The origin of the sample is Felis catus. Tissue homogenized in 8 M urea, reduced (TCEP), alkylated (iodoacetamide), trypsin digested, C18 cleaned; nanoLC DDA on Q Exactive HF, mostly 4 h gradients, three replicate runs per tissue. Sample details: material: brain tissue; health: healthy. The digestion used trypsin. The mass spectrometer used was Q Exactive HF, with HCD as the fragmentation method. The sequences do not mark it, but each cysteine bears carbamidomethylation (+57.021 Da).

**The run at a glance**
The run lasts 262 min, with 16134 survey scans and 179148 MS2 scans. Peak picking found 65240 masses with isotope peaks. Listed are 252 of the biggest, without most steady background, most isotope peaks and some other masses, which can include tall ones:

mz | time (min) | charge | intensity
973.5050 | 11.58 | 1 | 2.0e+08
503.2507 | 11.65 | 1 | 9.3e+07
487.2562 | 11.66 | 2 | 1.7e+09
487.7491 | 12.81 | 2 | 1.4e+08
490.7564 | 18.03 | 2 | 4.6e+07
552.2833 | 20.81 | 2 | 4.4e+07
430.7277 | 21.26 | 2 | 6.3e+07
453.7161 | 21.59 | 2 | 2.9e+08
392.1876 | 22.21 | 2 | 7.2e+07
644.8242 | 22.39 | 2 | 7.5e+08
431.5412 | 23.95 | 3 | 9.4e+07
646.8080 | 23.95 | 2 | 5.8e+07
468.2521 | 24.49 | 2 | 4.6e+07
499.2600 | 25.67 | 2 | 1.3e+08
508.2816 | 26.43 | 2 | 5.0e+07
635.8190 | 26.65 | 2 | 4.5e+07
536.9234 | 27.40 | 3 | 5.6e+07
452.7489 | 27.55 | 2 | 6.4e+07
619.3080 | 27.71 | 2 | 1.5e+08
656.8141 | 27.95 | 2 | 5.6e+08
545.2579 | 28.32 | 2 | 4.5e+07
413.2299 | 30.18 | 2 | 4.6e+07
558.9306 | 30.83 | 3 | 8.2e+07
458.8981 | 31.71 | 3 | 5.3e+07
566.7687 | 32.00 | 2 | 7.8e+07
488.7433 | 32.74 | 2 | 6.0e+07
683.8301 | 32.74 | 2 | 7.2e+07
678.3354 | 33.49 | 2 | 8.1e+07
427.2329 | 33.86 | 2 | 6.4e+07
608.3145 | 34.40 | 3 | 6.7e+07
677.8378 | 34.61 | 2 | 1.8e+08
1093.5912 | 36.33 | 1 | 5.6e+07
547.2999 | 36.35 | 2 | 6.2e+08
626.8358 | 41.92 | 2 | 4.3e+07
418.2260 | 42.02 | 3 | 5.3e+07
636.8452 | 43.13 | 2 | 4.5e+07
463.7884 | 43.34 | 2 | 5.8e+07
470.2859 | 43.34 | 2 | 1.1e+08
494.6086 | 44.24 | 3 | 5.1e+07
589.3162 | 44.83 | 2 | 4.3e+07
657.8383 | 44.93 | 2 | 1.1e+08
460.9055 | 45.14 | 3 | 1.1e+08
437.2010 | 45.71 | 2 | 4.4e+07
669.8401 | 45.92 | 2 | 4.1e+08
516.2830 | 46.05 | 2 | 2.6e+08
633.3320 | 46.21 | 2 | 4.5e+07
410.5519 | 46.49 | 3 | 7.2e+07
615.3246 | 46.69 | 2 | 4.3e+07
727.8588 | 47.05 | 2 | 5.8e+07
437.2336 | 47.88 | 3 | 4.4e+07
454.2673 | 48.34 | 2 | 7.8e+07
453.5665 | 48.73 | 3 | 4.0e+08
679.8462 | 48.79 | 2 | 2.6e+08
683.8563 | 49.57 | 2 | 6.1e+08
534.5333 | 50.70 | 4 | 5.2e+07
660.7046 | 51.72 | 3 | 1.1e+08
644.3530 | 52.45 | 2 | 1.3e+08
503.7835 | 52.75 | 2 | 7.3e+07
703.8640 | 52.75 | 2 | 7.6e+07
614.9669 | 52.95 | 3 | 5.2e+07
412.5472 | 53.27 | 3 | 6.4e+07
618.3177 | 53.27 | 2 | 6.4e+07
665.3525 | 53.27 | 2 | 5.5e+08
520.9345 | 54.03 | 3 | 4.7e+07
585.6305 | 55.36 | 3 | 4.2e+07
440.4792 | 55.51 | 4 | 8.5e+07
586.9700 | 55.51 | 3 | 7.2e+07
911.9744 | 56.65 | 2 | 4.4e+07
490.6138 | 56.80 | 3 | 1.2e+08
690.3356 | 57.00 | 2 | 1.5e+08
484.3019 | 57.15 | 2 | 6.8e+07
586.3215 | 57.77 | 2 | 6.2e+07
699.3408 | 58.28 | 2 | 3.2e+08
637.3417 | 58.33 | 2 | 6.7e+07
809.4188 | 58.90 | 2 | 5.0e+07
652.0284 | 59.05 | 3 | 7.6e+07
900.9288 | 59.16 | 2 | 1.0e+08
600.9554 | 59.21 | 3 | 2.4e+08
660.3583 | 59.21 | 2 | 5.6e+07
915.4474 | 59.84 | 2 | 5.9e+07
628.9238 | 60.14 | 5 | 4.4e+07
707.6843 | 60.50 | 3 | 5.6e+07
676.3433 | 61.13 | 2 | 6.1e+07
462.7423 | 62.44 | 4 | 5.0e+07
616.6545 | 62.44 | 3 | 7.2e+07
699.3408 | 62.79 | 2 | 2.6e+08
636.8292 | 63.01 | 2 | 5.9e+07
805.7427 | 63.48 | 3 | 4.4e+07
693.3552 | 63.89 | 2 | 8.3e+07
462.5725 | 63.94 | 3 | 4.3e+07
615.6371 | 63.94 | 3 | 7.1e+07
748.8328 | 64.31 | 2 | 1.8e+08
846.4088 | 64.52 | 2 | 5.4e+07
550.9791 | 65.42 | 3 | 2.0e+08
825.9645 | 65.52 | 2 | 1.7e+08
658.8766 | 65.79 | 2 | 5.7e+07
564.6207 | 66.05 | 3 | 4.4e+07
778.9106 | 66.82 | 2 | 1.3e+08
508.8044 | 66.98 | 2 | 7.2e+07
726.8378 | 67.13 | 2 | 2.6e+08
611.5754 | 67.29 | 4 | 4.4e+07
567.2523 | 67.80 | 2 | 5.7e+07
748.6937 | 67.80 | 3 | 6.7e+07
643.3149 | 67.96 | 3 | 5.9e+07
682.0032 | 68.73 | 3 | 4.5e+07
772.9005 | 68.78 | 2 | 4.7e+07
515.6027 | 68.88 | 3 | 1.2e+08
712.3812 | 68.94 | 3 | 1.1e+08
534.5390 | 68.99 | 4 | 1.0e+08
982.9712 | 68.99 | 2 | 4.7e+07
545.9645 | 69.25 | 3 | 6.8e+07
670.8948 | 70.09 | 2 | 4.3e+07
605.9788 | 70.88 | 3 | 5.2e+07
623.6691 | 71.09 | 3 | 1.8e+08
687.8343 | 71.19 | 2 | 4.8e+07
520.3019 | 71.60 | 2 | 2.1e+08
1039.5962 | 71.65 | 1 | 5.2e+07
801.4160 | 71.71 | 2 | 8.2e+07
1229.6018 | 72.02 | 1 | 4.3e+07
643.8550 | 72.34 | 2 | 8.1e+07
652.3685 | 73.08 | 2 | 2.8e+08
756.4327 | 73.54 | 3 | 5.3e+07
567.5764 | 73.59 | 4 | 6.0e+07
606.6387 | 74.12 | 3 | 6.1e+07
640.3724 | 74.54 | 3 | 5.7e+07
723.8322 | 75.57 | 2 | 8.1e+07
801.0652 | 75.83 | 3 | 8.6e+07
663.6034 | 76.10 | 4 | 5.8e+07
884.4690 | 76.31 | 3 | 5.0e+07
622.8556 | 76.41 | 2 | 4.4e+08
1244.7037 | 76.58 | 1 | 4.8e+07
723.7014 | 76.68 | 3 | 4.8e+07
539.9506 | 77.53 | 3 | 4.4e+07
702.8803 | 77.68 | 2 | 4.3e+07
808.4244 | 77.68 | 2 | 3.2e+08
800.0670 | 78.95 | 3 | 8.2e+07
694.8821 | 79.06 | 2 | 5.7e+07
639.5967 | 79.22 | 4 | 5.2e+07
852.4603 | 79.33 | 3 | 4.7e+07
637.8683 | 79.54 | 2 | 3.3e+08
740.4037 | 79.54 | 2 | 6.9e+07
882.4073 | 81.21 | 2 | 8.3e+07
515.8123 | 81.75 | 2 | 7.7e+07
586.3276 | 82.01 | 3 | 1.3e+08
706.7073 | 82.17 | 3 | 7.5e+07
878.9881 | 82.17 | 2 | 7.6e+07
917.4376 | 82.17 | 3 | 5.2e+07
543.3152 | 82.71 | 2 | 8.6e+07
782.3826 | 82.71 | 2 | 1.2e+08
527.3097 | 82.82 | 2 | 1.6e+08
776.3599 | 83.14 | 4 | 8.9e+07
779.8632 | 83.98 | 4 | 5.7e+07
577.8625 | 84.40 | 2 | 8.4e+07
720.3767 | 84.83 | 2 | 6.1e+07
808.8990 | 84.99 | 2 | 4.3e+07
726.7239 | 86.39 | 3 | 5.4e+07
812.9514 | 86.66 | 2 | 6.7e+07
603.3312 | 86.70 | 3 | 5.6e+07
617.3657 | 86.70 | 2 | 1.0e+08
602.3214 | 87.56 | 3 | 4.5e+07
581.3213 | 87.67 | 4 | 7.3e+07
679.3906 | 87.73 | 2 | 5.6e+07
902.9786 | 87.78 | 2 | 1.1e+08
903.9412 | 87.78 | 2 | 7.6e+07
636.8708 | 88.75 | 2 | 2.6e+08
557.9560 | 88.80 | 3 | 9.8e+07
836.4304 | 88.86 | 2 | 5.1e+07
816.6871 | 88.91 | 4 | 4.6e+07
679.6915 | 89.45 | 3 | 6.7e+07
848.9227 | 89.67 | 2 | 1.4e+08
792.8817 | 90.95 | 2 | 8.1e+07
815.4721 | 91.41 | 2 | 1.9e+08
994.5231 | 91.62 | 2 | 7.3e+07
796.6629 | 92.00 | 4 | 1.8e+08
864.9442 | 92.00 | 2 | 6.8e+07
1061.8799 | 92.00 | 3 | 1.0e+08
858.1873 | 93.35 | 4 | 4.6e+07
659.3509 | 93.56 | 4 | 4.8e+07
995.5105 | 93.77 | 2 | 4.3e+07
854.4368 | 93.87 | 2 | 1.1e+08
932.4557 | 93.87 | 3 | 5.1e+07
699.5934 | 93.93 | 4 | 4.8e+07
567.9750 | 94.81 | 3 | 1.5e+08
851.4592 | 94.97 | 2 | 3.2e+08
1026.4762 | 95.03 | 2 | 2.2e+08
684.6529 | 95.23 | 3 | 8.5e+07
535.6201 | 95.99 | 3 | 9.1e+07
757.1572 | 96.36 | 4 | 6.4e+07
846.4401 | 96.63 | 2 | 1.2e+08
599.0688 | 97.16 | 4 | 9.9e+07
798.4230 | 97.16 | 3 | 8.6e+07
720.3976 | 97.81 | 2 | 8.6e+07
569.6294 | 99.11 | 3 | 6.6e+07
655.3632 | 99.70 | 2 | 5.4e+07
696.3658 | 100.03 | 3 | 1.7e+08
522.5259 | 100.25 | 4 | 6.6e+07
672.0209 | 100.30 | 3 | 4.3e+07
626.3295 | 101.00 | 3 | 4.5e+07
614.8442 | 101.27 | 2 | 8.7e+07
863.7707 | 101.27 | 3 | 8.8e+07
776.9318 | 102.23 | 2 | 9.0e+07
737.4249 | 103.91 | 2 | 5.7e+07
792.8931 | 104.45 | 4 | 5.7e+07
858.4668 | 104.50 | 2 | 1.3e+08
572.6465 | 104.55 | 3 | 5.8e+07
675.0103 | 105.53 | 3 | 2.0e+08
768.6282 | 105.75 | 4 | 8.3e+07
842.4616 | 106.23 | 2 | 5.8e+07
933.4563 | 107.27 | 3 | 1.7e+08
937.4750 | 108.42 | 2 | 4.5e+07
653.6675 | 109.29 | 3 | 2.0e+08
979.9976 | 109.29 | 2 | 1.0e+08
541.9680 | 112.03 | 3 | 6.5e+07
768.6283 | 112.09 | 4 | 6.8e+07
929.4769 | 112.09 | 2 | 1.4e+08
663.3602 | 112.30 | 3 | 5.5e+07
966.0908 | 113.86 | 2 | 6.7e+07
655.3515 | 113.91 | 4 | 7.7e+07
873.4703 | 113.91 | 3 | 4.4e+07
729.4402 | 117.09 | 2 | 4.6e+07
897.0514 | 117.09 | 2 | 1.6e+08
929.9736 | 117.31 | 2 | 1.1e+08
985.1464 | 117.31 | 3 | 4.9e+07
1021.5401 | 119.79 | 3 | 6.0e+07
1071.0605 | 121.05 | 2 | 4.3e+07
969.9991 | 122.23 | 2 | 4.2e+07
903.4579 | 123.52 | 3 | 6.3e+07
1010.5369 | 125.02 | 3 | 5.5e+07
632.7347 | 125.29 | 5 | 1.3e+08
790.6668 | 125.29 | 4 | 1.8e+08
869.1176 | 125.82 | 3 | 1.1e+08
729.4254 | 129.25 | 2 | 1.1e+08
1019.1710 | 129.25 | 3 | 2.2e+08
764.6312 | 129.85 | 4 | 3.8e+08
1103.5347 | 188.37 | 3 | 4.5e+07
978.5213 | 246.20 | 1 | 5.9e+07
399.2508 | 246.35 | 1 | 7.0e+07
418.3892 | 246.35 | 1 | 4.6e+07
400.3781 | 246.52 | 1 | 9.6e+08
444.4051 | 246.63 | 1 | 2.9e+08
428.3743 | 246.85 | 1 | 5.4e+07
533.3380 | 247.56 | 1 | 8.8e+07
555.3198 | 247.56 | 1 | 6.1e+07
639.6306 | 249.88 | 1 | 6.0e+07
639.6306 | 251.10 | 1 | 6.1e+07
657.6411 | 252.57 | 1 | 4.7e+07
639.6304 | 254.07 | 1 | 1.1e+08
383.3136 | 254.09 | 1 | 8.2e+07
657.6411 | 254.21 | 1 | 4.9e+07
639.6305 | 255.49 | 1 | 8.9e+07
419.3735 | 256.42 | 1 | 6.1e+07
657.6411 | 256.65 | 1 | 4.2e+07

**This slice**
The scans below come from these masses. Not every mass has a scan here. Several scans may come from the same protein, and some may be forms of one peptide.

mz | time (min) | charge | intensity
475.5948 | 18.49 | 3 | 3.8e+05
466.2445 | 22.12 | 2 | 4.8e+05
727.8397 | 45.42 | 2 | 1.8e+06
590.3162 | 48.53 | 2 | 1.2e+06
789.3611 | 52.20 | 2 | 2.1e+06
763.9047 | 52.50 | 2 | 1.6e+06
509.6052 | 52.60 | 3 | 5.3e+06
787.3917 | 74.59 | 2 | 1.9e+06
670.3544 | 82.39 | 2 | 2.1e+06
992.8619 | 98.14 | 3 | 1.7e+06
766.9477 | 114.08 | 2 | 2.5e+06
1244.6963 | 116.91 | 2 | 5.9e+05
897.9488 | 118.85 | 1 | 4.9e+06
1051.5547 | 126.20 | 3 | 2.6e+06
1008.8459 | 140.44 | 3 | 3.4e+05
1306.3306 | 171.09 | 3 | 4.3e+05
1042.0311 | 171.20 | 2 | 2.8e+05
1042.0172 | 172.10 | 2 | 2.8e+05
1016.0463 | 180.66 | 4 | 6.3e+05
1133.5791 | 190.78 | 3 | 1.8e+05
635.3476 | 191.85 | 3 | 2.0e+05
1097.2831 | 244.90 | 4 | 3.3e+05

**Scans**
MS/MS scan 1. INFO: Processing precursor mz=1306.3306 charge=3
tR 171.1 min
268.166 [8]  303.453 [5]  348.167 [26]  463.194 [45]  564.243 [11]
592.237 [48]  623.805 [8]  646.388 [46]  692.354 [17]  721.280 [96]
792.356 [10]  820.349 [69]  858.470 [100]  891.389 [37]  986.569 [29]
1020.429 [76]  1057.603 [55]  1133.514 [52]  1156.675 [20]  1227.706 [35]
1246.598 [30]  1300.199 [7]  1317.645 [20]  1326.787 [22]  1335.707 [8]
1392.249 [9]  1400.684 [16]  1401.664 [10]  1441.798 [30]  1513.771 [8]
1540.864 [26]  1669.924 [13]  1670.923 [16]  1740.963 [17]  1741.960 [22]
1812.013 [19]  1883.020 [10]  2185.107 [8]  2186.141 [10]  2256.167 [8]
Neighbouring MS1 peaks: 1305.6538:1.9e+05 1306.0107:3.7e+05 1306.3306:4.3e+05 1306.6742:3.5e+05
Candidates: unassigned

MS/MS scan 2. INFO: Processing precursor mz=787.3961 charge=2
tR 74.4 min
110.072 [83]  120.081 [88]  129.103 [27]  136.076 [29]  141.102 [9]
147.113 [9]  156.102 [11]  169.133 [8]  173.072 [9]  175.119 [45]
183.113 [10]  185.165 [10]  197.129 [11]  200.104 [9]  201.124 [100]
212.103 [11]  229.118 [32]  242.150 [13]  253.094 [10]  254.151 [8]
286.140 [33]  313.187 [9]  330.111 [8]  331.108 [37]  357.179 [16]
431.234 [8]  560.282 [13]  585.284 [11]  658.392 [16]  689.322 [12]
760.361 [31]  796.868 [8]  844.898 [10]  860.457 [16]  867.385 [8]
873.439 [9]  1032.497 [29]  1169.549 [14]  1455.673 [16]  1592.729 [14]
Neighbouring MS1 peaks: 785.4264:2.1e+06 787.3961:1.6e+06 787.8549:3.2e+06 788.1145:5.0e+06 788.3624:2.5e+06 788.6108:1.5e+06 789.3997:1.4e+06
Candidates: no peptide assigned

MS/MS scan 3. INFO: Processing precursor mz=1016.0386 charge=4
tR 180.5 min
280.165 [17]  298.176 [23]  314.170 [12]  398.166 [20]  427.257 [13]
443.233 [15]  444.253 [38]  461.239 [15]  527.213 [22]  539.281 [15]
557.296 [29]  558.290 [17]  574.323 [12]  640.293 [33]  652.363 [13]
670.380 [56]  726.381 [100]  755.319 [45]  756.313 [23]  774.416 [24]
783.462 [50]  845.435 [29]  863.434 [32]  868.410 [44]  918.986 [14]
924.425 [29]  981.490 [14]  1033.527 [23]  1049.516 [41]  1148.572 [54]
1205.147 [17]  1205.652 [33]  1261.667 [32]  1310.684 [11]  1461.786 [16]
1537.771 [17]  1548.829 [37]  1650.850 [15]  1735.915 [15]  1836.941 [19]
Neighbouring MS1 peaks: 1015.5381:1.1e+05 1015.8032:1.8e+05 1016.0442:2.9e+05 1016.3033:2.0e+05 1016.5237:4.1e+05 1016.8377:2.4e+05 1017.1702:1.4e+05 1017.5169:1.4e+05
Candidates: no confident match

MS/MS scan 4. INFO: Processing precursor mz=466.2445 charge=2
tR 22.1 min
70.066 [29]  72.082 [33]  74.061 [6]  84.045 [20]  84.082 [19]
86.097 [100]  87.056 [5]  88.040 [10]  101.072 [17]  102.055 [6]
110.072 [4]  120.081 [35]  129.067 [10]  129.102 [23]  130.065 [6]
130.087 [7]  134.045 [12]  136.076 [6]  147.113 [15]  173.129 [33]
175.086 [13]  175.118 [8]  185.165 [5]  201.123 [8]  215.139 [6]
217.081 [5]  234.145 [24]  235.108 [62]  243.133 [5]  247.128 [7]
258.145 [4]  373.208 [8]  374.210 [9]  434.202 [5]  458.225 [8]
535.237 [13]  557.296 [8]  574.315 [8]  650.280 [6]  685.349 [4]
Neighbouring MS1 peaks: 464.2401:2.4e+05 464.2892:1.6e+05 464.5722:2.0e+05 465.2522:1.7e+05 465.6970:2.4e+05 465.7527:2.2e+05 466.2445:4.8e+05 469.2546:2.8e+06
Candidates:
1) KDVDVQID (medium)
Source protein: ATPase H+ transporting V1 subunit E1 (ATP6V1E1, A0ABI7Z0R8), if the peptide is right
Peak identities:
70.066 [29][none]  72.082 [33][imm V]  74.061 [6][none]  84.045 [20][imm Q-NH3]  84.082 [19][imm K-NH3]
86.097 [100][imm L/I]  87.056 [5][none]  88.040 [10][imm D]  101.072 [17][imm Q]  102.055 [6][none]
110.072 [4][none]  120.081 [35][none]  129.067 [10][none]  129.102 [23][none]  130.065 [6][none]
130.087 [7][none]  134.045 [12][y1]  136.076 [6][none]  147.113 [15][none]  173.129 [33][none]
175.086 [13][none]  175.118 [8][none]  185.165 [5][none]  201.123 [8][none]  215.139 [6][none]
217.081 [5][none]  234.145 [24][none]  235.108 [62][none]  243.133 [5][none]  247.128 [7][y2]
258.145 [4][none]  373.208 [8][none]  374.210 [9][none]  434.202 [5][none]  458.225 [8][b4]
535.237 [13][none]  557.296 [8][b5]  574.315 [8][none]  650.280 [6][none]  685.349 [4][b6]

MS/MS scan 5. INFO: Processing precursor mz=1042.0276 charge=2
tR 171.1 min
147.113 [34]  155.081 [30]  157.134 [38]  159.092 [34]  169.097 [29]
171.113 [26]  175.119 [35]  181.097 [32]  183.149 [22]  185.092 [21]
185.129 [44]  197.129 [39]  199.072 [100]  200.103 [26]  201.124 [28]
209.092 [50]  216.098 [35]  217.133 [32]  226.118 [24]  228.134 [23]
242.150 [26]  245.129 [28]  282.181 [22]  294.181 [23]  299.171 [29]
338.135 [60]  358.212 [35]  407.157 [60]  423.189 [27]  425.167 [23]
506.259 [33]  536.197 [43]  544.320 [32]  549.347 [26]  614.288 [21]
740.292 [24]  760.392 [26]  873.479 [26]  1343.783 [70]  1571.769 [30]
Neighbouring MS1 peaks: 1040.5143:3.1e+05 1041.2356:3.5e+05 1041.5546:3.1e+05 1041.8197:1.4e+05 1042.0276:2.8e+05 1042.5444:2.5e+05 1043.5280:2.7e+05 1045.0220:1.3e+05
Candidates:
1) [-17.0265]-QPESEWPFLIITDHFLK (high)
Source protein: Ataxin-10 (ATXN10, A0ABI7Y334)
Peak identities:
147.113 [34][y1]  155.081 [30][none]  157.134 [38][none]  159.092 [34][imm W]  169.097 [29][none]
171.113 [26][none]  175.119 [35][none]  181.097 [32][a2]  183.149 [22][none]  185.092 [21][none]
185.129 [44][none]  197.129 [39][none]  199.072 [100][none]  200.103 [26][none]  201.124 [28][none]
209.092 [50][b2]  216.098 [35][none]  217.133 [32][none]  226.118 [24][none]  228.134 [23][none]
242.150 [26][none]  245.129 [28][none]  282.181 [22][none]  294.181 [23][none]  299.171 [29][none]
338.135 [60][b3]  358.212 [35][internal-PFL]  407.157 [60][b4-H2O]  423.189 [27][none]  425.167 [23][b4]
506.259 [33][none]  536.197 [43][b5-H2O]  544.320 [32][y4]  549.347 [26][none]  614.288 [21][none]
740.292 [24][b6]  760.392 [26][y6]  873.479 [26][y7]  1343.783 [70][y11]  1571.769 [30][none]

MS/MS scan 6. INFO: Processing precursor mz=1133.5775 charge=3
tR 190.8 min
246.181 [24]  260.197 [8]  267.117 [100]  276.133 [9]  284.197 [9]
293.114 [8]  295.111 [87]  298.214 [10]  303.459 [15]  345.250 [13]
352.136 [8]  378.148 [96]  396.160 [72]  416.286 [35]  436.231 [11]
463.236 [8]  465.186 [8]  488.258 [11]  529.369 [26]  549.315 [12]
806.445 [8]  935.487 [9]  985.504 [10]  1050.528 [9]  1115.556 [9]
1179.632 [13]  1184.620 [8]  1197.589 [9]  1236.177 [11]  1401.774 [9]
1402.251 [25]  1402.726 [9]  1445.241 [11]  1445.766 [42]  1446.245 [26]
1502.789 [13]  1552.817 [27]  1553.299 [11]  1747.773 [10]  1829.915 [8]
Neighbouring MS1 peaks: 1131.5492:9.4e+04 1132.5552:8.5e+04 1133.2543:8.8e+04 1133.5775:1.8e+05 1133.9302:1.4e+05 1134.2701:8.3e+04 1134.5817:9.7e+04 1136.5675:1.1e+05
Candidates:
1) YMTISGFQIEETIDRETSGN[+0.9840]LEQLLLAVVK (low)
2) YMTISGFQIEETIDRETSGNLEQ[+0.9840]LLLAVVK (very low)
Too few site-determining ions to place the modification firmly.
Source protein: Annexin (ANXA5, A0ABI7XV86), if the peptide is right
Peak identities for the first candidate:
246.181 [24][y2]  260.197 [8][none]  267.117 [100][a2]  276.133 [9][internal-FQ]  284.197 [9][internal-LAV]
293.114 [8][none]  295.111 [87][b2]  298.214 [10][internal-LLA]  303.459 [15][none]  345.250 [13][y3]
352.136 [8][none]  378.148 [96][b3-H2O]  396.160 [72][b3]  416.286 [35][y4]  436.231 [11][none]
463.236 [8][none]  465.186 [8][none]  488.258 [11][none]  529.369 [26][y5]  549.315 [12][none]
806.445 [8][none]  935.487 [9][none]  985.504 [10][none]  1050.528 [9][none]  1115.556 [9][none]
1179.632 [13][y21²⁺]  1184.620 [8][none]  1197.589 [9][none]  1236.177 [11][y22²⁺]  1401.774 [9][none]
1402.251 [25][y25²⁺]  1402.726 [9][none]  1445.241 [11][none]  1445.766 [42][y26²⁺]  1446.245 [26][none]
1502.789 [13][none]  1552.817 [27][y28²⁺]  1553.299 [11][none]  1747.773 [10][none]  1829.915 [8][none]

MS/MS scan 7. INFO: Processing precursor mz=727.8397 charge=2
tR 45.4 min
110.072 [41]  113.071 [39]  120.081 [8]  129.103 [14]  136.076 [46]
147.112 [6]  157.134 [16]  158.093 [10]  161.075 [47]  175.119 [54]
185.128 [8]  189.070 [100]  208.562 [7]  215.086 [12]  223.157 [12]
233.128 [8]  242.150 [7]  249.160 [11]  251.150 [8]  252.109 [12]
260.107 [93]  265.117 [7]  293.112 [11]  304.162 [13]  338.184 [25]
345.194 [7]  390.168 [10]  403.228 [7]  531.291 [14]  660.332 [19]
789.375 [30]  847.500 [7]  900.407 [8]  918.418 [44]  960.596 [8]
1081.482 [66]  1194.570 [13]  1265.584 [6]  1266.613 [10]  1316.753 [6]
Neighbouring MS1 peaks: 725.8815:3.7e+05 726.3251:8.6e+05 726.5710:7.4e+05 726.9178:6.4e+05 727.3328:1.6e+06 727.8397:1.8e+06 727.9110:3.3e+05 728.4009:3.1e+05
Candidates: unknown
A peptide near this m/z would explain some peaks: GMALYEEEQVER/2 at m/z 727.34, with y1 175.119, b2 189.070, b3 260.107, y2 304.162, y3 403.228, y4 531.291, y5 660.332, y6 789.375, y7 918.418, y8 1081.482, y9 1194.570

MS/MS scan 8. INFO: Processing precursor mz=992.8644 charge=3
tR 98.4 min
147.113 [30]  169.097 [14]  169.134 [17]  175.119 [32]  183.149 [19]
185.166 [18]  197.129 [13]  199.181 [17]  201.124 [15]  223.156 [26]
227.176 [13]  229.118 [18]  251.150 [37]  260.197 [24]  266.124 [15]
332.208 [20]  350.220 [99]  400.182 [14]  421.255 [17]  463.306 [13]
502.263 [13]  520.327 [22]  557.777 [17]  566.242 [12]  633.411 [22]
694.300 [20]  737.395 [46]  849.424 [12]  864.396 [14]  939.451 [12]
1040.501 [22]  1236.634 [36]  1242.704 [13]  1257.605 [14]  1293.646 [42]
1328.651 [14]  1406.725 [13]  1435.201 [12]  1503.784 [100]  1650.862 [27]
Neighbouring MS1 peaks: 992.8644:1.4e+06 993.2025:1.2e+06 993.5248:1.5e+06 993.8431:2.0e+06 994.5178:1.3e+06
Candidates:
1) LVHLGLPAMEHQFPLGPVTSDTQGLYR (high)
Source protein: Ig-like domain-containing protein (A1BG, A0ABI8APP3)
Peak identities:
147.113 [30][none]  169.097 [14][internal-PA]  169.134 [17][internal-PV-CO]  175.119 [32][y1]  183.149 [19][none]
185.166 [18][a2]  197.129 [13][internal-PV]  199.181 [17][none]  201.124 [15][internal-VT]  223.156 [26][internal-HL-CO]
227.176 [13][none]  229.118 [18][none]  251.150 [37][internal-HL]  260.197 [24][none]  266.124 [15][internal-HQ]
332.208 [20][b3-H2O]  350.220 [99][b3]  400.182 [14][none]  421.255 [17][internal-HLGL]  463.306 [13][b4]
502.263 [13][none]  520.327 [22][b5]  557.777 [17][none]  566.242 [12][internal-PAMEH]  633.411 [22][b6]
694.300 [20][internal-PAMEHQ]  737.395 [46][y6]  849.424 [12][none]  864.396 [14][none]  939.451 [12][y8]
1040.501 [22][y9]  1236.634 [36][y11]  1242.704 [13][none]  1257.605 [14][none]  1293.646 [42][y12]
1328.651 [14][none]  1406.725 [13][y13]  1435.201 [12][none]  1503.784 [100][y14]  1650.862 [27][y15]

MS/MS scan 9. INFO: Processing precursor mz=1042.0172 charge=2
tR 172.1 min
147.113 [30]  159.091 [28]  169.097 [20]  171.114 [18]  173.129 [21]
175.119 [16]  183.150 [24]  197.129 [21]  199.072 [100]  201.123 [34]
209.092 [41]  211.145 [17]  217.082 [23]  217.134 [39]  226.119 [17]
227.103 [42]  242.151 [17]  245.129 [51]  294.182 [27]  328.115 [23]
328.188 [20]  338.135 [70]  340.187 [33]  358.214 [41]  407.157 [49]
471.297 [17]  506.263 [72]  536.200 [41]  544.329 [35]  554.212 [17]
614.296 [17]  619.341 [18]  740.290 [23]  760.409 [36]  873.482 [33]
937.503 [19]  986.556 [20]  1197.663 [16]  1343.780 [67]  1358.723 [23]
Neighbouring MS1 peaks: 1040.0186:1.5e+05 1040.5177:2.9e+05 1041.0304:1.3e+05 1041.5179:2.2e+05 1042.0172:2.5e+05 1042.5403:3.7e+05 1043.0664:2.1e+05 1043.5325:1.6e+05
Same precursor as scan 5. The peaks in common include scan 5's b2, b3, b6, y1, y4, y6, y7 and y11.
Candidates:
1) [-17.0265]-QPESEWPFLIITDHFLK (high)
Source protein: Ataxin-10 (ATXN10, A0ABI7Y334)
Peak identities:
147.113 [30][y1]  159.091 [28][imm W]  169.097 [20][none]  171.114 [18][none]  173.129 [21][none]
175.119 [16][none]  183.150 [24][none]  197.129 [21][none]  199.072 [100][none]  201.123 [34][none]
209.092 [41][b2]  211.145 [17][none]  217.082 [23][none]  217.134 [39][none]  226.119 [17][none]
227.103 [42][none]  242.151 [17][none]  245.129 [51][none]  294.182 [27][none]  328.115 [23][none]
328.188 [20][none]  338.135 [70][b3]  340.187 [33][none]  358.214 [41][internal-PFL]  407.157 [49][b4-H2O]
471.297 [17][internal-PFLI]  506.263 [72][none]  536.200 [41][b5-H2O]  544.329 [35][y4]  554.212 [17][b5]
614.296 [17][none]  619.341 [18][none]  740.290 [23][b6]  760.409 [36][y6]  873.482 [33][y7]
937.503 [19][none]  986.556 [20][y8]  1197.663 [16][none]  1343.780 [67][y11]  1358.723 [23][none]

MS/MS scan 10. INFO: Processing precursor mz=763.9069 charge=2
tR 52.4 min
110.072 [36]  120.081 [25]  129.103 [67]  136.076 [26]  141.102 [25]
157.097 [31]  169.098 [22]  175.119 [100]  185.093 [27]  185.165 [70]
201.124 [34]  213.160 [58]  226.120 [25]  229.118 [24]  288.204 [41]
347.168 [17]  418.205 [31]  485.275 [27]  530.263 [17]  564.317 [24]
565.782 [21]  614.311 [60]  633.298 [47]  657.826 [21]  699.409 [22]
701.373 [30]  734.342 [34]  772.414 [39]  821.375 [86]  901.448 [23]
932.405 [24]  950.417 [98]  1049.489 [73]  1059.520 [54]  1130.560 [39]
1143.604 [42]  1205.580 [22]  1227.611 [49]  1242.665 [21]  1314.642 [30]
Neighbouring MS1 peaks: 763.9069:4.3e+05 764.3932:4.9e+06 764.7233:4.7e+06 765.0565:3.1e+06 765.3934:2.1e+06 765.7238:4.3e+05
Candidates:
1) VLSPAGTEAHFELR (high)
Source protein: Ig-like domain-containing protein (A1BG, A0ABI8APP3)
Peak identities:
110.072 [36][imm H]  120.081 [25][imm F]  129.103 [67][none]  136.076 [26][none]  141.102 [25][internal-PA-CO]
157.097 [31][internal-SP-CO]  169.098 [22][internal-PA]  175.119 [100][y1]  185.093 [27][internal-SP]  185.165 [70][a2]
201.124 [34][internal-LS]  213.160 [58][b2]  226.120 [25][internal-PAG]  229.118 [24][none]  288.204 [41][y2]
347.168 [17][none]  418.205 [31][none]  485.275 [27][none]  530.263 [17][y9²⁺]  564.317 [24][y4]
565.782 [21][y10²⁺]  614.311 [60][y11²⁺]  633.298 [47][none]  657.826 [21][y12²⁺]  699.409 [22][none]
701.373 [30][y5]  734.342 [34][none]  772.414 [39][y6]  821.375 [86][none]  901.448 [23][y7]
932.405 [24][none]  950.417 [98][none]  1049.489 [73][none]  1059.520 [54][y9]  1130.560 [39][y10]
1143.604 [42][none]  1205.580 [22][none]  1227.611 [49][y11]  1242.665 [21][none]  1314.642 [30][y12]
Apparently also in the isolation window: KAEGVTLTNATGVVESTSQAGDR/3 at m/z 764.39, with y3 347.168, y4 418.205, b5 485.275, y6 633.298, b7 699.409, y7 734.342, y8 821.375, y9 950.417, y10 1049.489, b12 1143.604, y12 1205.580, b13 1242.665

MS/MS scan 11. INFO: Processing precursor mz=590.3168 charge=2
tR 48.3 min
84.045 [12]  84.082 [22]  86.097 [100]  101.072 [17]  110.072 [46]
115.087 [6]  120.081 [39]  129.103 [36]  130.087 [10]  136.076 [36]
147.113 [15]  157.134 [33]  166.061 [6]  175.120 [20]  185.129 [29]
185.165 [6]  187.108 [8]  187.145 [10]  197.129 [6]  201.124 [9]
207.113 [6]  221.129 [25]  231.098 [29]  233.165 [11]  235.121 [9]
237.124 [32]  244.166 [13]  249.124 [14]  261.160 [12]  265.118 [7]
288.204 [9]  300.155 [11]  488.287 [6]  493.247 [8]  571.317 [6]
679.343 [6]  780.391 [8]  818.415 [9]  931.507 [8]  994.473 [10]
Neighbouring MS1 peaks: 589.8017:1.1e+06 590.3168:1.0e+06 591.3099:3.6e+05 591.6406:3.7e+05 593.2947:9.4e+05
Candidates:
1) TFLLEYHTR (low)
2) TFLVGNMEIR (very low)
Different peptides fit this precursor.
Source protein: Sorting nexin (SNX32, A0ABI7ZIQ5), if the peptide is right
Peak identities for the first candidate:
84.045 [12][imm E-H2O]  84.082 [22][none]  86.097 [100][imm L/I]  101.072 [17][none]  110.072 [46][imm H]
115.087 [6][none]  120.081 [39][imm F]  129.103 [36][none]  130.087 [10][none]  136.076 [36][imm Y]
147.113 [15][none]  157.134 [33][none]  166.061 [6][none]  175.120 [20][y1]  185.129 [29][none]
185.165 [6][none]  187.108 [8][none]  187.145 [10][none]  197.129 [6][none]  201.124 [9][none]
207.113 [6][none]  221.129 [25][a2]  231.098 [29][none]  233.165 [11][internal-FL-CO]  235.121 [9][none]
237.124 [32][none]  244.166 [13][none]  249.124 [14][b2]  261.160 [12][internal-FL]  265.118 [7][none]
288.204 [9][none]  300.155 [11][none]  488.287 [6][none]  493.247 [8][none]  571.317 [6][none]
679.343 [6][none]  780.391 [8][none]  818.415 [9][y6]  931.507 [8][y7]  994.473 [10][none]

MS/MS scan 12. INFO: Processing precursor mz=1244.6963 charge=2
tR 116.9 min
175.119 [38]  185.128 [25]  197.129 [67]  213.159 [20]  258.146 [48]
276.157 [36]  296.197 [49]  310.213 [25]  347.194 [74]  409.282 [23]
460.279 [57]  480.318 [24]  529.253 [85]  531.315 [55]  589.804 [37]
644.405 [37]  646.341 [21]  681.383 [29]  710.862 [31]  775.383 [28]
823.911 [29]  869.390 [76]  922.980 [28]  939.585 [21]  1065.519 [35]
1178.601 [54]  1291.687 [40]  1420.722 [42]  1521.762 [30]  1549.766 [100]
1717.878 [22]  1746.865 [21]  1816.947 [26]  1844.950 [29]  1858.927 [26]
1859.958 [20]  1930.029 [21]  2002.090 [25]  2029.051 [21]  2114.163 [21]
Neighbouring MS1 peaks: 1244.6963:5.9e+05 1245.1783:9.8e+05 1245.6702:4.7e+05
Candidates:
1) AWRDPNEPVLLEEPVVLALAEK (high)
Source protein: Aldo-keto reductase family 1 member A1 (AKR1A1, A0ABI8A0B5)
Peak identities:
175.119 [38][none]  185.128 [25][internal-LA]  197.129 [67][internal-PV]  213.159 [20][internal-VL]  258.146 [48][y2-H2O]
276.157 [36][y2]  296.197 [49][internal-PVV]  310.213 [25][internal-PVL]  347.194 [74][y3]  409.282 [23][internal-PVVL]
460.279 [57][y4]  480.318 [24][internal-PVVLA]  529.253 [85][b4]  531.315 [55][y5]  589.804 [37][none]
644.405 [37][y6]  646.341 [21][b11²⁺]  681.383 [29][internal-PVLLEE]  710.862 [31][b12²⁺]  775.383 [28][b13²⁺]
823.911 [29][b14²⁺]  869.390 [76][b7]  922.980 [28][b16²⁺]  939.585 [21][y9]  1065.519 [35][b9]
1178.601 [54][b10]  1291.687 [40][b11]  1420.722 [42][b12]  1521.762 [30][a13]  1549.766 [100][b13]
1717.878 [22][none]  1746.865 [21][none]  1816.947 [26][none]  1844.950 [29][b16]  1858.927 [26][none]
1859.958 [20][none]  1930.029 [21][none]  2002.090 [25][none]  2029.051 [21][b18]  2114.163 [21][none]

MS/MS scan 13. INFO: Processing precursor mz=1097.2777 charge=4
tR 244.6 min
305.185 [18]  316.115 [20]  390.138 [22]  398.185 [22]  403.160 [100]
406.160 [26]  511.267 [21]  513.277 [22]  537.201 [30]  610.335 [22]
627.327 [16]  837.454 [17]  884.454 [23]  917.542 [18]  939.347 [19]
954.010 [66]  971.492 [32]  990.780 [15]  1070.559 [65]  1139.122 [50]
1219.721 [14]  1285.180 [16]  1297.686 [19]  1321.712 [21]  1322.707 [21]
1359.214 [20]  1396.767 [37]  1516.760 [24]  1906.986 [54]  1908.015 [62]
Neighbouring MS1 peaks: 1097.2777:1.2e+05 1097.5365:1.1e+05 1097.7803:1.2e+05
Candidates:
1) SWEMFEEMIATAEDFYQSLGIPYHIVNIVSGSLNHAASK with an M+1 precursor (medium)
2) SWEMFEEMIATAEDFYQ[+0.9840]SLGIPYHIVNIVSGSLNHAASK (very low)
Either deamidation, or the instrument picked a heavier isotope.
Source protein: serine--tRNA ligase (SARS1, A0ABI7ZLF4)
Peak identities for the first candidate:
305.185 [18][y3]  316.115 [20][internal-AED]  390.138 [22][none]  398.185 [22][internal-PYH]  403.160 [100][b3]
406.160 [26][internal-FEE]  511.267 [21][internal-IPYH]  513.277 [22][y5]  537.201 [30][internal-EMFE]  610.335 [22][internal-PYHIV]
627.327 [16][y6]  837.454 [17][none]  884.454 [23][y9]  917.542 [18][none]  939.347 [19][b7]
954.010 [66][y18²⁺]  971.492 [32][y10]  990.780 [15][none]  1070.559 [65][y11]  1139.122 [50][y22²⁺]
1219.721 [14][none]  1285.180 [16][none]  1297.686 [19][y13]  1321.712 [21][none]  1322.707 [21][none]
1359.214 [20][none]  1396.767 [37][y14]  1516.760 [24][none]  1906.986 [54][y18]  1908.015 [62][none]

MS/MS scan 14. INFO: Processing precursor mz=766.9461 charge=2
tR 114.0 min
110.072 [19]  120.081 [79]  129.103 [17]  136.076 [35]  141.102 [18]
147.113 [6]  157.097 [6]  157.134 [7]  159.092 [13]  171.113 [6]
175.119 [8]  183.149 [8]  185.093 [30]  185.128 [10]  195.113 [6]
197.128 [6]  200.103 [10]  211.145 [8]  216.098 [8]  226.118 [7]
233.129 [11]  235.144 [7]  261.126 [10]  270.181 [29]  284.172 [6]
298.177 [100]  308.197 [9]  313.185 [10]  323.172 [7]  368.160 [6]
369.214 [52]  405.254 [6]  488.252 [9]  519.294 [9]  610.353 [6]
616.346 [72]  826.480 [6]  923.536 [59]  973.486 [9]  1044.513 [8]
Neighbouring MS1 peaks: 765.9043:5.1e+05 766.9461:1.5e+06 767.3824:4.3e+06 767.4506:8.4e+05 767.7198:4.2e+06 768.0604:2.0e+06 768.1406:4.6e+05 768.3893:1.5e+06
Candidates:
1) [+42.0106]-AALAQLPPLPPQFK (high)
Source protein: Vesicle trafficking 1 (VTA1, A0ABI7WS36)
Peak identities:
110.072 [19][none]  120.081 [79][imm F]  129.103 [17][y1-H2O]  136.076 [35][none]  141.102 [18][none]
147.113 [6][y1]  157.097 [6][a2]  157.134 [7][internal-AL-CO]  159.092 [13][none]  171.113 [6][none]
175.119 [8][none]  183.149 [8][internal-LP-CO]  185.093 [30][b2]  185.128 [10][internal-AL]  195.113 [6][internal-PP]
197.128 [6][none]  200.103 [10][internal-AQ]  211.145 [8][internal-LP]  216.098 [8][none]  226.118 [7][internal-PQ]
233.129 [11][none]  235.144 [7][none]  261.126 [10][none]  270.181 [29][a3]  284.172 [6][none]
298.177 [100][b3]  308.197 [9][internal-LPP]  313.185 [10][internal-LAQ]  323.172 [7][internal-PPQ]  368.160 [6][none]
369.214 [52][b4]  405.254 [6][none]  488.252 [9][none]  519.294 [9][y4]  610.353 [6][b6]
616.346 [72][y5]  826.480 [6][y7]  923.536 [59][y8]  973.486 [9][none]  1044.513 [8][none]

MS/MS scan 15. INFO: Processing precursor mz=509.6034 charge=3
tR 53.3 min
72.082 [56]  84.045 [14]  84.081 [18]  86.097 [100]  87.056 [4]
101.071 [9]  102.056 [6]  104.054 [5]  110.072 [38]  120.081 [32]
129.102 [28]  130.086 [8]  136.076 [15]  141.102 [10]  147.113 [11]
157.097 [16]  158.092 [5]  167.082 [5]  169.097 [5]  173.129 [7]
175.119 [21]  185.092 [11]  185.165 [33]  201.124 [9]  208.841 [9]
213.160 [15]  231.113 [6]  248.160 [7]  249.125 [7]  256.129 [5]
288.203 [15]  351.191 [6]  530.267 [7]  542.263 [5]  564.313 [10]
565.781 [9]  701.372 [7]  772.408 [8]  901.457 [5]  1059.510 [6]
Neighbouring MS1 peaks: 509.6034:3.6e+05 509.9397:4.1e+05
Same neutral mass as scan 10, at another charge. The peaks in common include scan 10's y2, y4, y5, y6, y7, y9, y9²⁺ and y10²⁺.
Candidates:
1) VLSPAGTEAHFELR (high)
Source protein: Ig-like domain-containing protein (A1BG, A0ABI8APP3)
Peak identities:
72.082 [56][imm V]  84.045 [14][imm E-H2O]  84.081 [18][none]  86.097 [100][imm L/I]  87.056 [4][none]
101.071 [9][none]  102.056 [6][imm E]  104.054 [5][none]  110.072 [38][imm H]  120.081 [32][imm F]
129.102 [28][none]  130.086 [8][none]  136.076 [15][none]  141.102 [10][internal-PA-CO]  147.113 [11][none]
157.097 [16][internal-SP-CO]  158.092 [5][y1-NH3]  167.082 [5][internal-SP-H2O]  169.097 [5][internal-PA]  173.129 [7][internal-LS-CO]
175.119 [21][y1]  185.092 [11][internal-SP]  185.165 [33][a2]  201.124 [9][internal-LS]  208.841 [9][none]
213.160 [15][b2]  231.113 [6][none]  248.160 [7][none]  249.125 [7][none]  256.129 [5][internal-SPA]
288.203 [15][y2]  351.191 [6][y5²⁺]  530.267 [7][y9²⁺]  542.263 [5][none]  564.313 [10][y4]
565.781 [9][y10²⁺]  701.372 [7][y5]  772.408 [8][y6]  901.457 [5][y7]  1059.510 [6][y9]

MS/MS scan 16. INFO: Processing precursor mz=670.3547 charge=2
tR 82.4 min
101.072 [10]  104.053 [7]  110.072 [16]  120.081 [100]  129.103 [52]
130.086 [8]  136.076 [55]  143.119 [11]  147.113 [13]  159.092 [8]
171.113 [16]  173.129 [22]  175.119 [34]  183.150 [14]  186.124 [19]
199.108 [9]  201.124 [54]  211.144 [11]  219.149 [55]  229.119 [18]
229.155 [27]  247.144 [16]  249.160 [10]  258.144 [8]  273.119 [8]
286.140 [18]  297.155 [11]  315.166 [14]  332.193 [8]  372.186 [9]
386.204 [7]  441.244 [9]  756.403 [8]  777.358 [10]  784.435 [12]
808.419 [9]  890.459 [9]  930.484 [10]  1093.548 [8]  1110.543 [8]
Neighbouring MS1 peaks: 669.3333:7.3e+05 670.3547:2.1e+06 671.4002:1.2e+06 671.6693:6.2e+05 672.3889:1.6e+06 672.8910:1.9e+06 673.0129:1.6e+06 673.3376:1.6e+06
Candidates:
1) FVADVTDFLGQK (fairly high)
Source protein: Galectin-3-binding protein (LGALS3BP, A0ABI7Y9R3)
Peak identities:
101.072 [10][imm Q]  104.053 [7][none]  110.072 [16][none]  120.081 [100][imm F]  129.103 [52][y1-H2O]
130.086 [8][y1-NH3]  136.076 [55][none]  143.119 [11][none]  147.113 [13][y1]  159.092 [8][none]
171.113 [16][none]  173.129 [22][none]  175.119 [34][none]  183.150 [14][none]  186.124 [19][none]
199.108 [9][none]  201.124 [54][none]  211.144 [11][none]  219.149 [55][a2]  229.119 [18][none]
229.155 [27][none]  247.144 [16][b2]  249.160 [10][none]  258.144 [8][y2-NH3]  273.119 [8][none]
286.140 [18][internal-VAD]  297.155 [11][none]  315.166 [14][y3-NH3]  332.193 [8][y3]  372.186 [9][none]
386.204 [7][none]  441.244 [9][none]  756.403 [8][none]  777.358 [10][none]  784.435 [12][none]
808.419 [9][y7]  890.459 [9][y8-NH3]  930.484 [10][none]  1093.548 [8][y10]  1110.543 [8][none]

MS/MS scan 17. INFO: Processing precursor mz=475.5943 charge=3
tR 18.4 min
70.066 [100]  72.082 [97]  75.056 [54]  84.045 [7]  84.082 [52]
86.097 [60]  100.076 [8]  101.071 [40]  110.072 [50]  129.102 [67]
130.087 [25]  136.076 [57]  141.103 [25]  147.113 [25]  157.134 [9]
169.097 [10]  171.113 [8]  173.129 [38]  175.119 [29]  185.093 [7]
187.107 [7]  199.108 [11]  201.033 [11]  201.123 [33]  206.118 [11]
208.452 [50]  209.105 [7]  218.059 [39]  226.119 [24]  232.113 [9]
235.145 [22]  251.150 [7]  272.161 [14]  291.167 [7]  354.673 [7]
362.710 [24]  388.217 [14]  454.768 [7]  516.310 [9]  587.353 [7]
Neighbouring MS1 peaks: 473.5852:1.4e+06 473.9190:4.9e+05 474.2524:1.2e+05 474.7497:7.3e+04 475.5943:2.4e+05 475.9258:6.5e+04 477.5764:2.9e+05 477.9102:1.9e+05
Candidates:
1) GCVTVAIHAKPGSK (high)
Source protein: Uncharacterized protein (C15orf40, A0ABI7ZZY8)
Peak identities:
70.066 [100][imm P]  72.082 [97][imm V]  75.056 [54][none]  84.045 [7][none]  84.082 [52][imm K-NH3]
86.097 [60][imm L/I]  100.076 [8][none]  101.071 [40][none]  110.072 [50][imm H]  129.102 [67][y1-H2O]
130.087 [25][y1-NH3]  136.076 [57][none]  141.103 [25][none]  147.113 [25][y1]  157.134 [9][none]
169.097 [10][none]  171.113 [8][internal-VA]  173.129 [38][internal-VT-CO]  175.119 [29][none]  185.093 [7][none]
187.107 [7][none]  199.108 [11][none]  201.033 [11][none]  201.123 [33][internal-VT]  206.118 [11][none]
208.452 [50][none]  209.105 [7][internal-HA]  218.059 [39][b2]  226.119 [24][none]  232.113 [9][none]
235.145 [22][none]  251.150 [7][internal-IH]  272.161 [14][internal-TVA]  291.167 [7][y3]  354.673 [7][none]
362.710 [24][y7²⁺]  388.217 [14][y4]  454.768 [7][y9²⁺]  516.310 [9][y5]  587.353 [7][y6]

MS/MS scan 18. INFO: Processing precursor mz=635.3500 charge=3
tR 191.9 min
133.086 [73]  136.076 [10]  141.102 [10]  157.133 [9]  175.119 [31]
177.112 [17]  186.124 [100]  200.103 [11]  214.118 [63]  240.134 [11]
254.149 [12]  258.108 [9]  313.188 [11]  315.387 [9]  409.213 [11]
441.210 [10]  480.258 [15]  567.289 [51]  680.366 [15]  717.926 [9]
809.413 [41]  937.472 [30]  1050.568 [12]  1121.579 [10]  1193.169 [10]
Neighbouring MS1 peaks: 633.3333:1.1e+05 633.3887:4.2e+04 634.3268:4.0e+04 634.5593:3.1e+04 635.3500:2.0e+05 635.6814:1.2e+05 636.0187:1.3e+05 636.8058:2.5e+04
Candidates:
1) NVVASLAQALQELSASFR (high)
Source protein: t-SNARE coiled-coil homology domain-containing protein (A0ABI7WK06)
Peak identities:
133.086 [73][none]  136.076 [10][none]  141.102 [10][none]  157.133 [9][none]  175.119 [31][y1]
177.112 [17][none]  186.124 [100][a2]  200.103 [11][internal-AQ]  214.118 [63][b2]  240.134 [11][none]
254.149 [12][none]  258.108 [9][internal-QE]  313.188 [11][b3]  315.387 [9][none]  409.213 [11][y3]
441.210 [10][none]  480.258 [15][y4]  567.289 [51][y5]  680.366 [15][y6]  717.926 [9][none]
809.413 [41][y7]  937.472 [30][y8]  1050.568 [12][y9]  1121.579 [10][y10]  1193.169 [10][none]

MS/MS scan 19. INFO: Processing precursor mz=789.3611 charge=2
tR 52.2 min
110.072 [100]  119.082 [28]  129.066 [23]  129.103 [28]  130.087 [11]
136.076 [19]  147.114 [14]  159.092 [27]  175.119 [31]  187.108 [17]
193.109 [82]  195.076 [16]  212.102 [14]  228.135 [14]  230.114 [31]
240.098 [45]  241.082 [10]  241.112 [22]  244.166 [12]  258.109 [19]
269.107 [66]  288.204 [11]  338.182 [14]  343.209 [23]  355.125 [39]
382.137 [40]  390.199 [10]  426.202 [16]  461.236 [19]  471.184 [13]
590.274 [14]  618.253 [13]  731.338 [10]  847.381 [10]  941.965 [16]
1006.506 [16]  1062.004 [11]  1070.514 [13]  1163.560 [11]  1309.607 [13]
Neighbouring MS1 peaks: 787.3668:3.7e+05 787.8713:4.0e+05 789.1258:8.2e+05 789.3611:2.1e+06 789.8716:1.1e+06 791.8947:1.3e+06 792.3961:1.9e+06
Candidates:
1) HMMAFIEQEANEK (high)
Source protein: ATPase H+ transporting V1 subunit E1 (ATP6V1E1, A0ABI7Z0R8)
Peak identities:
110.072 [100][imm H]  119.082 [28][none]  129.066 [23][none]  129.103 [28][y1-H2O]  130.087 [11][y1-NH3]
136.076 [19][none]  147.114 [14][y1]  159.092 [27][none]  175.119 [31][none]  187.108 [17][none]
193.109 [82][none]  195.076 [16][none]  212.102 [14][none]  228.135 [14][none]  230.114 [31][none]
240.098 [45][none]  241.082 [10][none]  241.112 [22][a2]  244.166 [12][none]  258.109 [19][none]
269.107 [66][b2]  288.204 [11][none]  338.182 [14][none]  343.209 [23][none]  355.125 [39][none]
382.137 [40][b3-H2O]  390.199 [10][y3]  426.202 [16][none]  461.236 [19][y4]  471.184 [13][b4]
590.274 [14][y5]  618.253 [13][b5]  731.338 [10][b6]  847.381 [10][y7]  941.965 [16][none]
1006.506 [16][none]  1062.004 [11][none]  1070.514 [13][none]  1163.560 [11][none]  1309.607 [13][y11]

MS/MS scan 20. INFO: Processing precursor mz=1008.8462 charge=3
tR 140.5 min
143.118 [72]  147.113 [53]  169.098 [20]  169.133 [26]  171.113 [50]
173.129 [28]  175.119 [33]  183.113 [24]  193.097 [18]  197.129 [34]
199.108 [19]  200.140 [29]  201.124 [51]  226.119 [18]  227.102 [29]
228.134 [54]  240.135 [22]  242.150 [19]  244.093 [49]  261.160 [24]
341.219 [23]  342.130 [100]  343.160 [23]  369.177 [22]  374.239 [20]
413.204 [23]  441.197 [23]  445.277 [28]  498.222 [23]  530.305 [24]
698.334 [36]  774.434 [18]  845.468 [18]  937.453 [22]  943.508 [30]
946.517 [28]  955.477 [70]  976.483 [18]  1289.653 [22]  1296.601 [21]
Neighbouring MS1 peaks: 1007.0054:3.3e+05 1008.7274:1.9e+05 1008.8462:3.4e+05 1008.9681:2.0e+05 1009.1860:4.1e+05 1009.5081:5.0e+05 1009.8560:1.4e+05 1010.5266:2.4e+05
Candidates:
1) KEPVGDESIPEDVLNLDDLTADTLANLK (fairly high)
Source protein: serine--tRNA ligase (SARS1, A0ABI7ZLF4)
Peak identities:
143.118 [72][none]  147.113 [53][y1]  169.098 [20][b3-H2O²⁺]  169.133 [26][none]  171.113 [50][none]
173.129 [28][none]  175.119 [33][none]  183.113 [24][none]  193.097 [18][none]  197.129 [34][none]
199.108 [19][none]  200.140 [29][none]  201.124 [51][none]  226.119 [18][none]  227.102 [29][none]
228.134 [54][none]  240.135 [22][b2-H2O]  242.150 [19][none]  244.093 [49][none]  261.160 [24][none]
341.219 [23][internal-LNL]  342.130 [100][internal-PED]  343.160 [23][internal-NLD]  369.177 [22][b7-H2O²⁺]  374.239 [20][y3]
413.204 [23][none]  441.197 [23][internal-PEDV]  445.277 [28][y4]  498.222 [23][internal-PVGDE]  530.305 [24][y10²⁺]
698.334 [36][b13²⁺]  774.434 [18][y7]  845.468 [18][y8]  937.453 [22][b9-H2O]  943.508 [30][none]
946.517 [28][y9]  955.477 [70][b9]  976.483 [18][none]  1289.653 [22][y12]  1296.601 [21][b12]

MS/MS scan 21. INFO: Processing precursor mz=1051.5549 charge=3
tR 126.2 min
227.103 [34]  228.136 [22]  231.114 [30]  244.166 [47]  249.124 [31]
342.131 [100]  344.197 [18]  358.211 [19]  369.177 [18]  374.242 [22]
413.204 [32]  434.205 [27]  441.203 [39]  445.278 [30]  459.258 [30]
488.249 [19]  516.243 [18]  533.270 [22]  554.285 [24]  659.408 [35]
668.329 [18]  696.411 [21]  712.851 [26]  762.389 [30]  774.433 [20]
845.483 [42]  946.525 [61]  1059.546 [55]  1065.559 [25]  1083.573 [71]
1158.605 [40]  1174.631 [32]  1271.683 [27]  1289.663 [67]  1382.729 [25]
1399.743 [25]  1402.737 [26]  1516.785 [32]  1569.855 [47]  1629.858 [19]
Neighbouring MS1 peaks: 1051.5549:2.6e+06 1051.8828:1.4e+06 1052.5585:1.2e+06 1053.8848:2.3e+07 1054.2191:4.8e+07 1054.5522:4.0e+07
Relative to scan 20, this peptide measures about 128.13 Da heavier. The peaks in common include that scan's y3, y4, y7, y8, y9 and y12. Moved by the same mass, divided by the ion's charge: scan 20's b13²⁺ to 762.389 (b14²⁺ here).
Candidates:
1) KKEPVGDESIPEDVLNLDDLTADTLANLK (fairly high)
Source protein: serine--tRNA ligase (SARS1, A0ABI7ZLF4)
Peak identities:
227.103 [34][internal-EP]  228.136 [22][internal-LN]  231.114 [30][none]  244.166 [47][none]  249.124 [31][none]
342.131 [100][internal-PED]  344.197 [18][none]  358.211 [19][none]  369.177 [18][internal-PVGD]  374.242 [22][y3]
413.204 [32][none]  434.205 [27][none]  441.203 [39][internal-PEDV]  445.278 [30][y4]  459.258 [30][none]
488.249 [19][none]  516.243 [18][none]  533.270 [22][none]  554.285 [24][internal-PEDVL]  659.408 [35][y6]
668.329 [18][internal-PEDVLN]  696.411 [21][none]  712.851 [26][b13²⁺]  762.389 [30][b14²⁺]  774.433 [20][y7]
845.483 [42][y8]  946.525 [61][y9]  1059.546 [55][none]  1065.559 [25][b10-H2O]  1083.573 [71][b10]
1158.605 [40][none]  1174.631 [32][y11]  1271.683 [27][none]  1289.663 [67][y12]  1382.729 [25][none]
1399.743 [25][none]  1402.737 [26][y13]  1516.785 [32][y14]  1569.855 [47][none]  1629.858 [19][y15]

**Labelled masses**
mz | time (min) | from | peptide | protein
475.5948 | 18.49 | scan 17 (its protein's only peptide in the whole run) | GCVTVAIHAKPGSK | C15orf40 (rests on one peptide)
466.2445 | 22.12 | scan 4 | KDVDVQID (uncertain) | ATP6V1E1, if the peptide is right
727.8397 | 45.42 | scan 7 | unassigned | -
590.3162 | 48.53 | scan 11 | TFLLEYHTR (uncertain) | SNX32, if the peptide is right
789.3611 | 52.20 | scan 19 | HMMAFIEQEANEK | ATP6V1E1
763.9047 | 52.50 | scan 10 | VLSPAGTEAHFELR | A1BG
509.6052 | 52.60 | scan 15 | VLSPAGTEAHFELR | A1BG
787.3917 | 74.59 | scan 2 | unassigned | -
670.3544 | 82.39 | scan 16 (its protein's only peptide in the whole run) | FVADVTDFLGQK | LGALS3BP (rests on one peptide)
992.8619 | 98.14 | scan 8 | LVHLGLPAMEHQFPLGPVTSDTQGLYR | A1BG
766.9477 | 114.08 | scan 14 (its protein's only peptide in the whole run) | [+42.0106]-AALAQLPPLPPQFK | VTA1 (rests on one peptide)
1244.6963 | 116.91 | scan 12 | AWRDPNEPVLLEEPVVLALAEK | AKR1A1
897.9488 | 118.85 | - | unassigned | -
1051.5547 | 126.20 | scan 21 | KKEPVGDESIPEDVLNLDDLTADTLANLK | SARS1
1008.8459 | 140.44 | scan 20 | KEPVGDESIPEDVLNLDDLTADTLANLK | SARS1
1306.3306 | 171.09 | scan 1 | unassigned | -
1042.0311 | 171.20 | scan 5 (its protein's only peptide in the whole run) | [-17.0265]-QPESEWPFLIITDHFLK | ATXN10 (rests on one peptide)
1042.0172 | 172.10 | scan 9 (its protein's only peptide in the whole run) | [-17.0265]-QPESEWPFLIITDHFLK | ATXN10 (rests on one peptide)
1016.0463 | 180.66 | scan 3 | unassigned | -
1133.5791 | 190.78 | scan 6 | YMTISGFQIEETIDRETSGN[+0.9840]LEQLLLAVVK (only a guess) | ANXA5, if the peptide is right
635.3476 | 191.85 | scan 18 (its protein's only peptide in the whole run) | NVVASLAQALQELSASFR | t-SNARE coiled-coil homology domain-containing protein (A0ABI7WK06) (rests on one peptide)
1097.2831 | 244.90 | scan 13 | SWEMFEEMIATAEDFYQSLGIPYHIVNIVSGSLNHAASK with an M+1 precursor (uncertain) | SARS1

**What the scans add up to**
- Scans 8, 10 and 15: 2 peptides of Ig-like domain-containing protein (A1BG, A0ABI8APP3). These scans cover residues 69-95 and 357-370 of its 503 residues.
- Scans 13, 20 and 21: 3 peptides of serine--tRNA ligase (SARS1, A0ABI7ZLF4). These scans cover residues 70-98 and 336-374 of its 536 residues.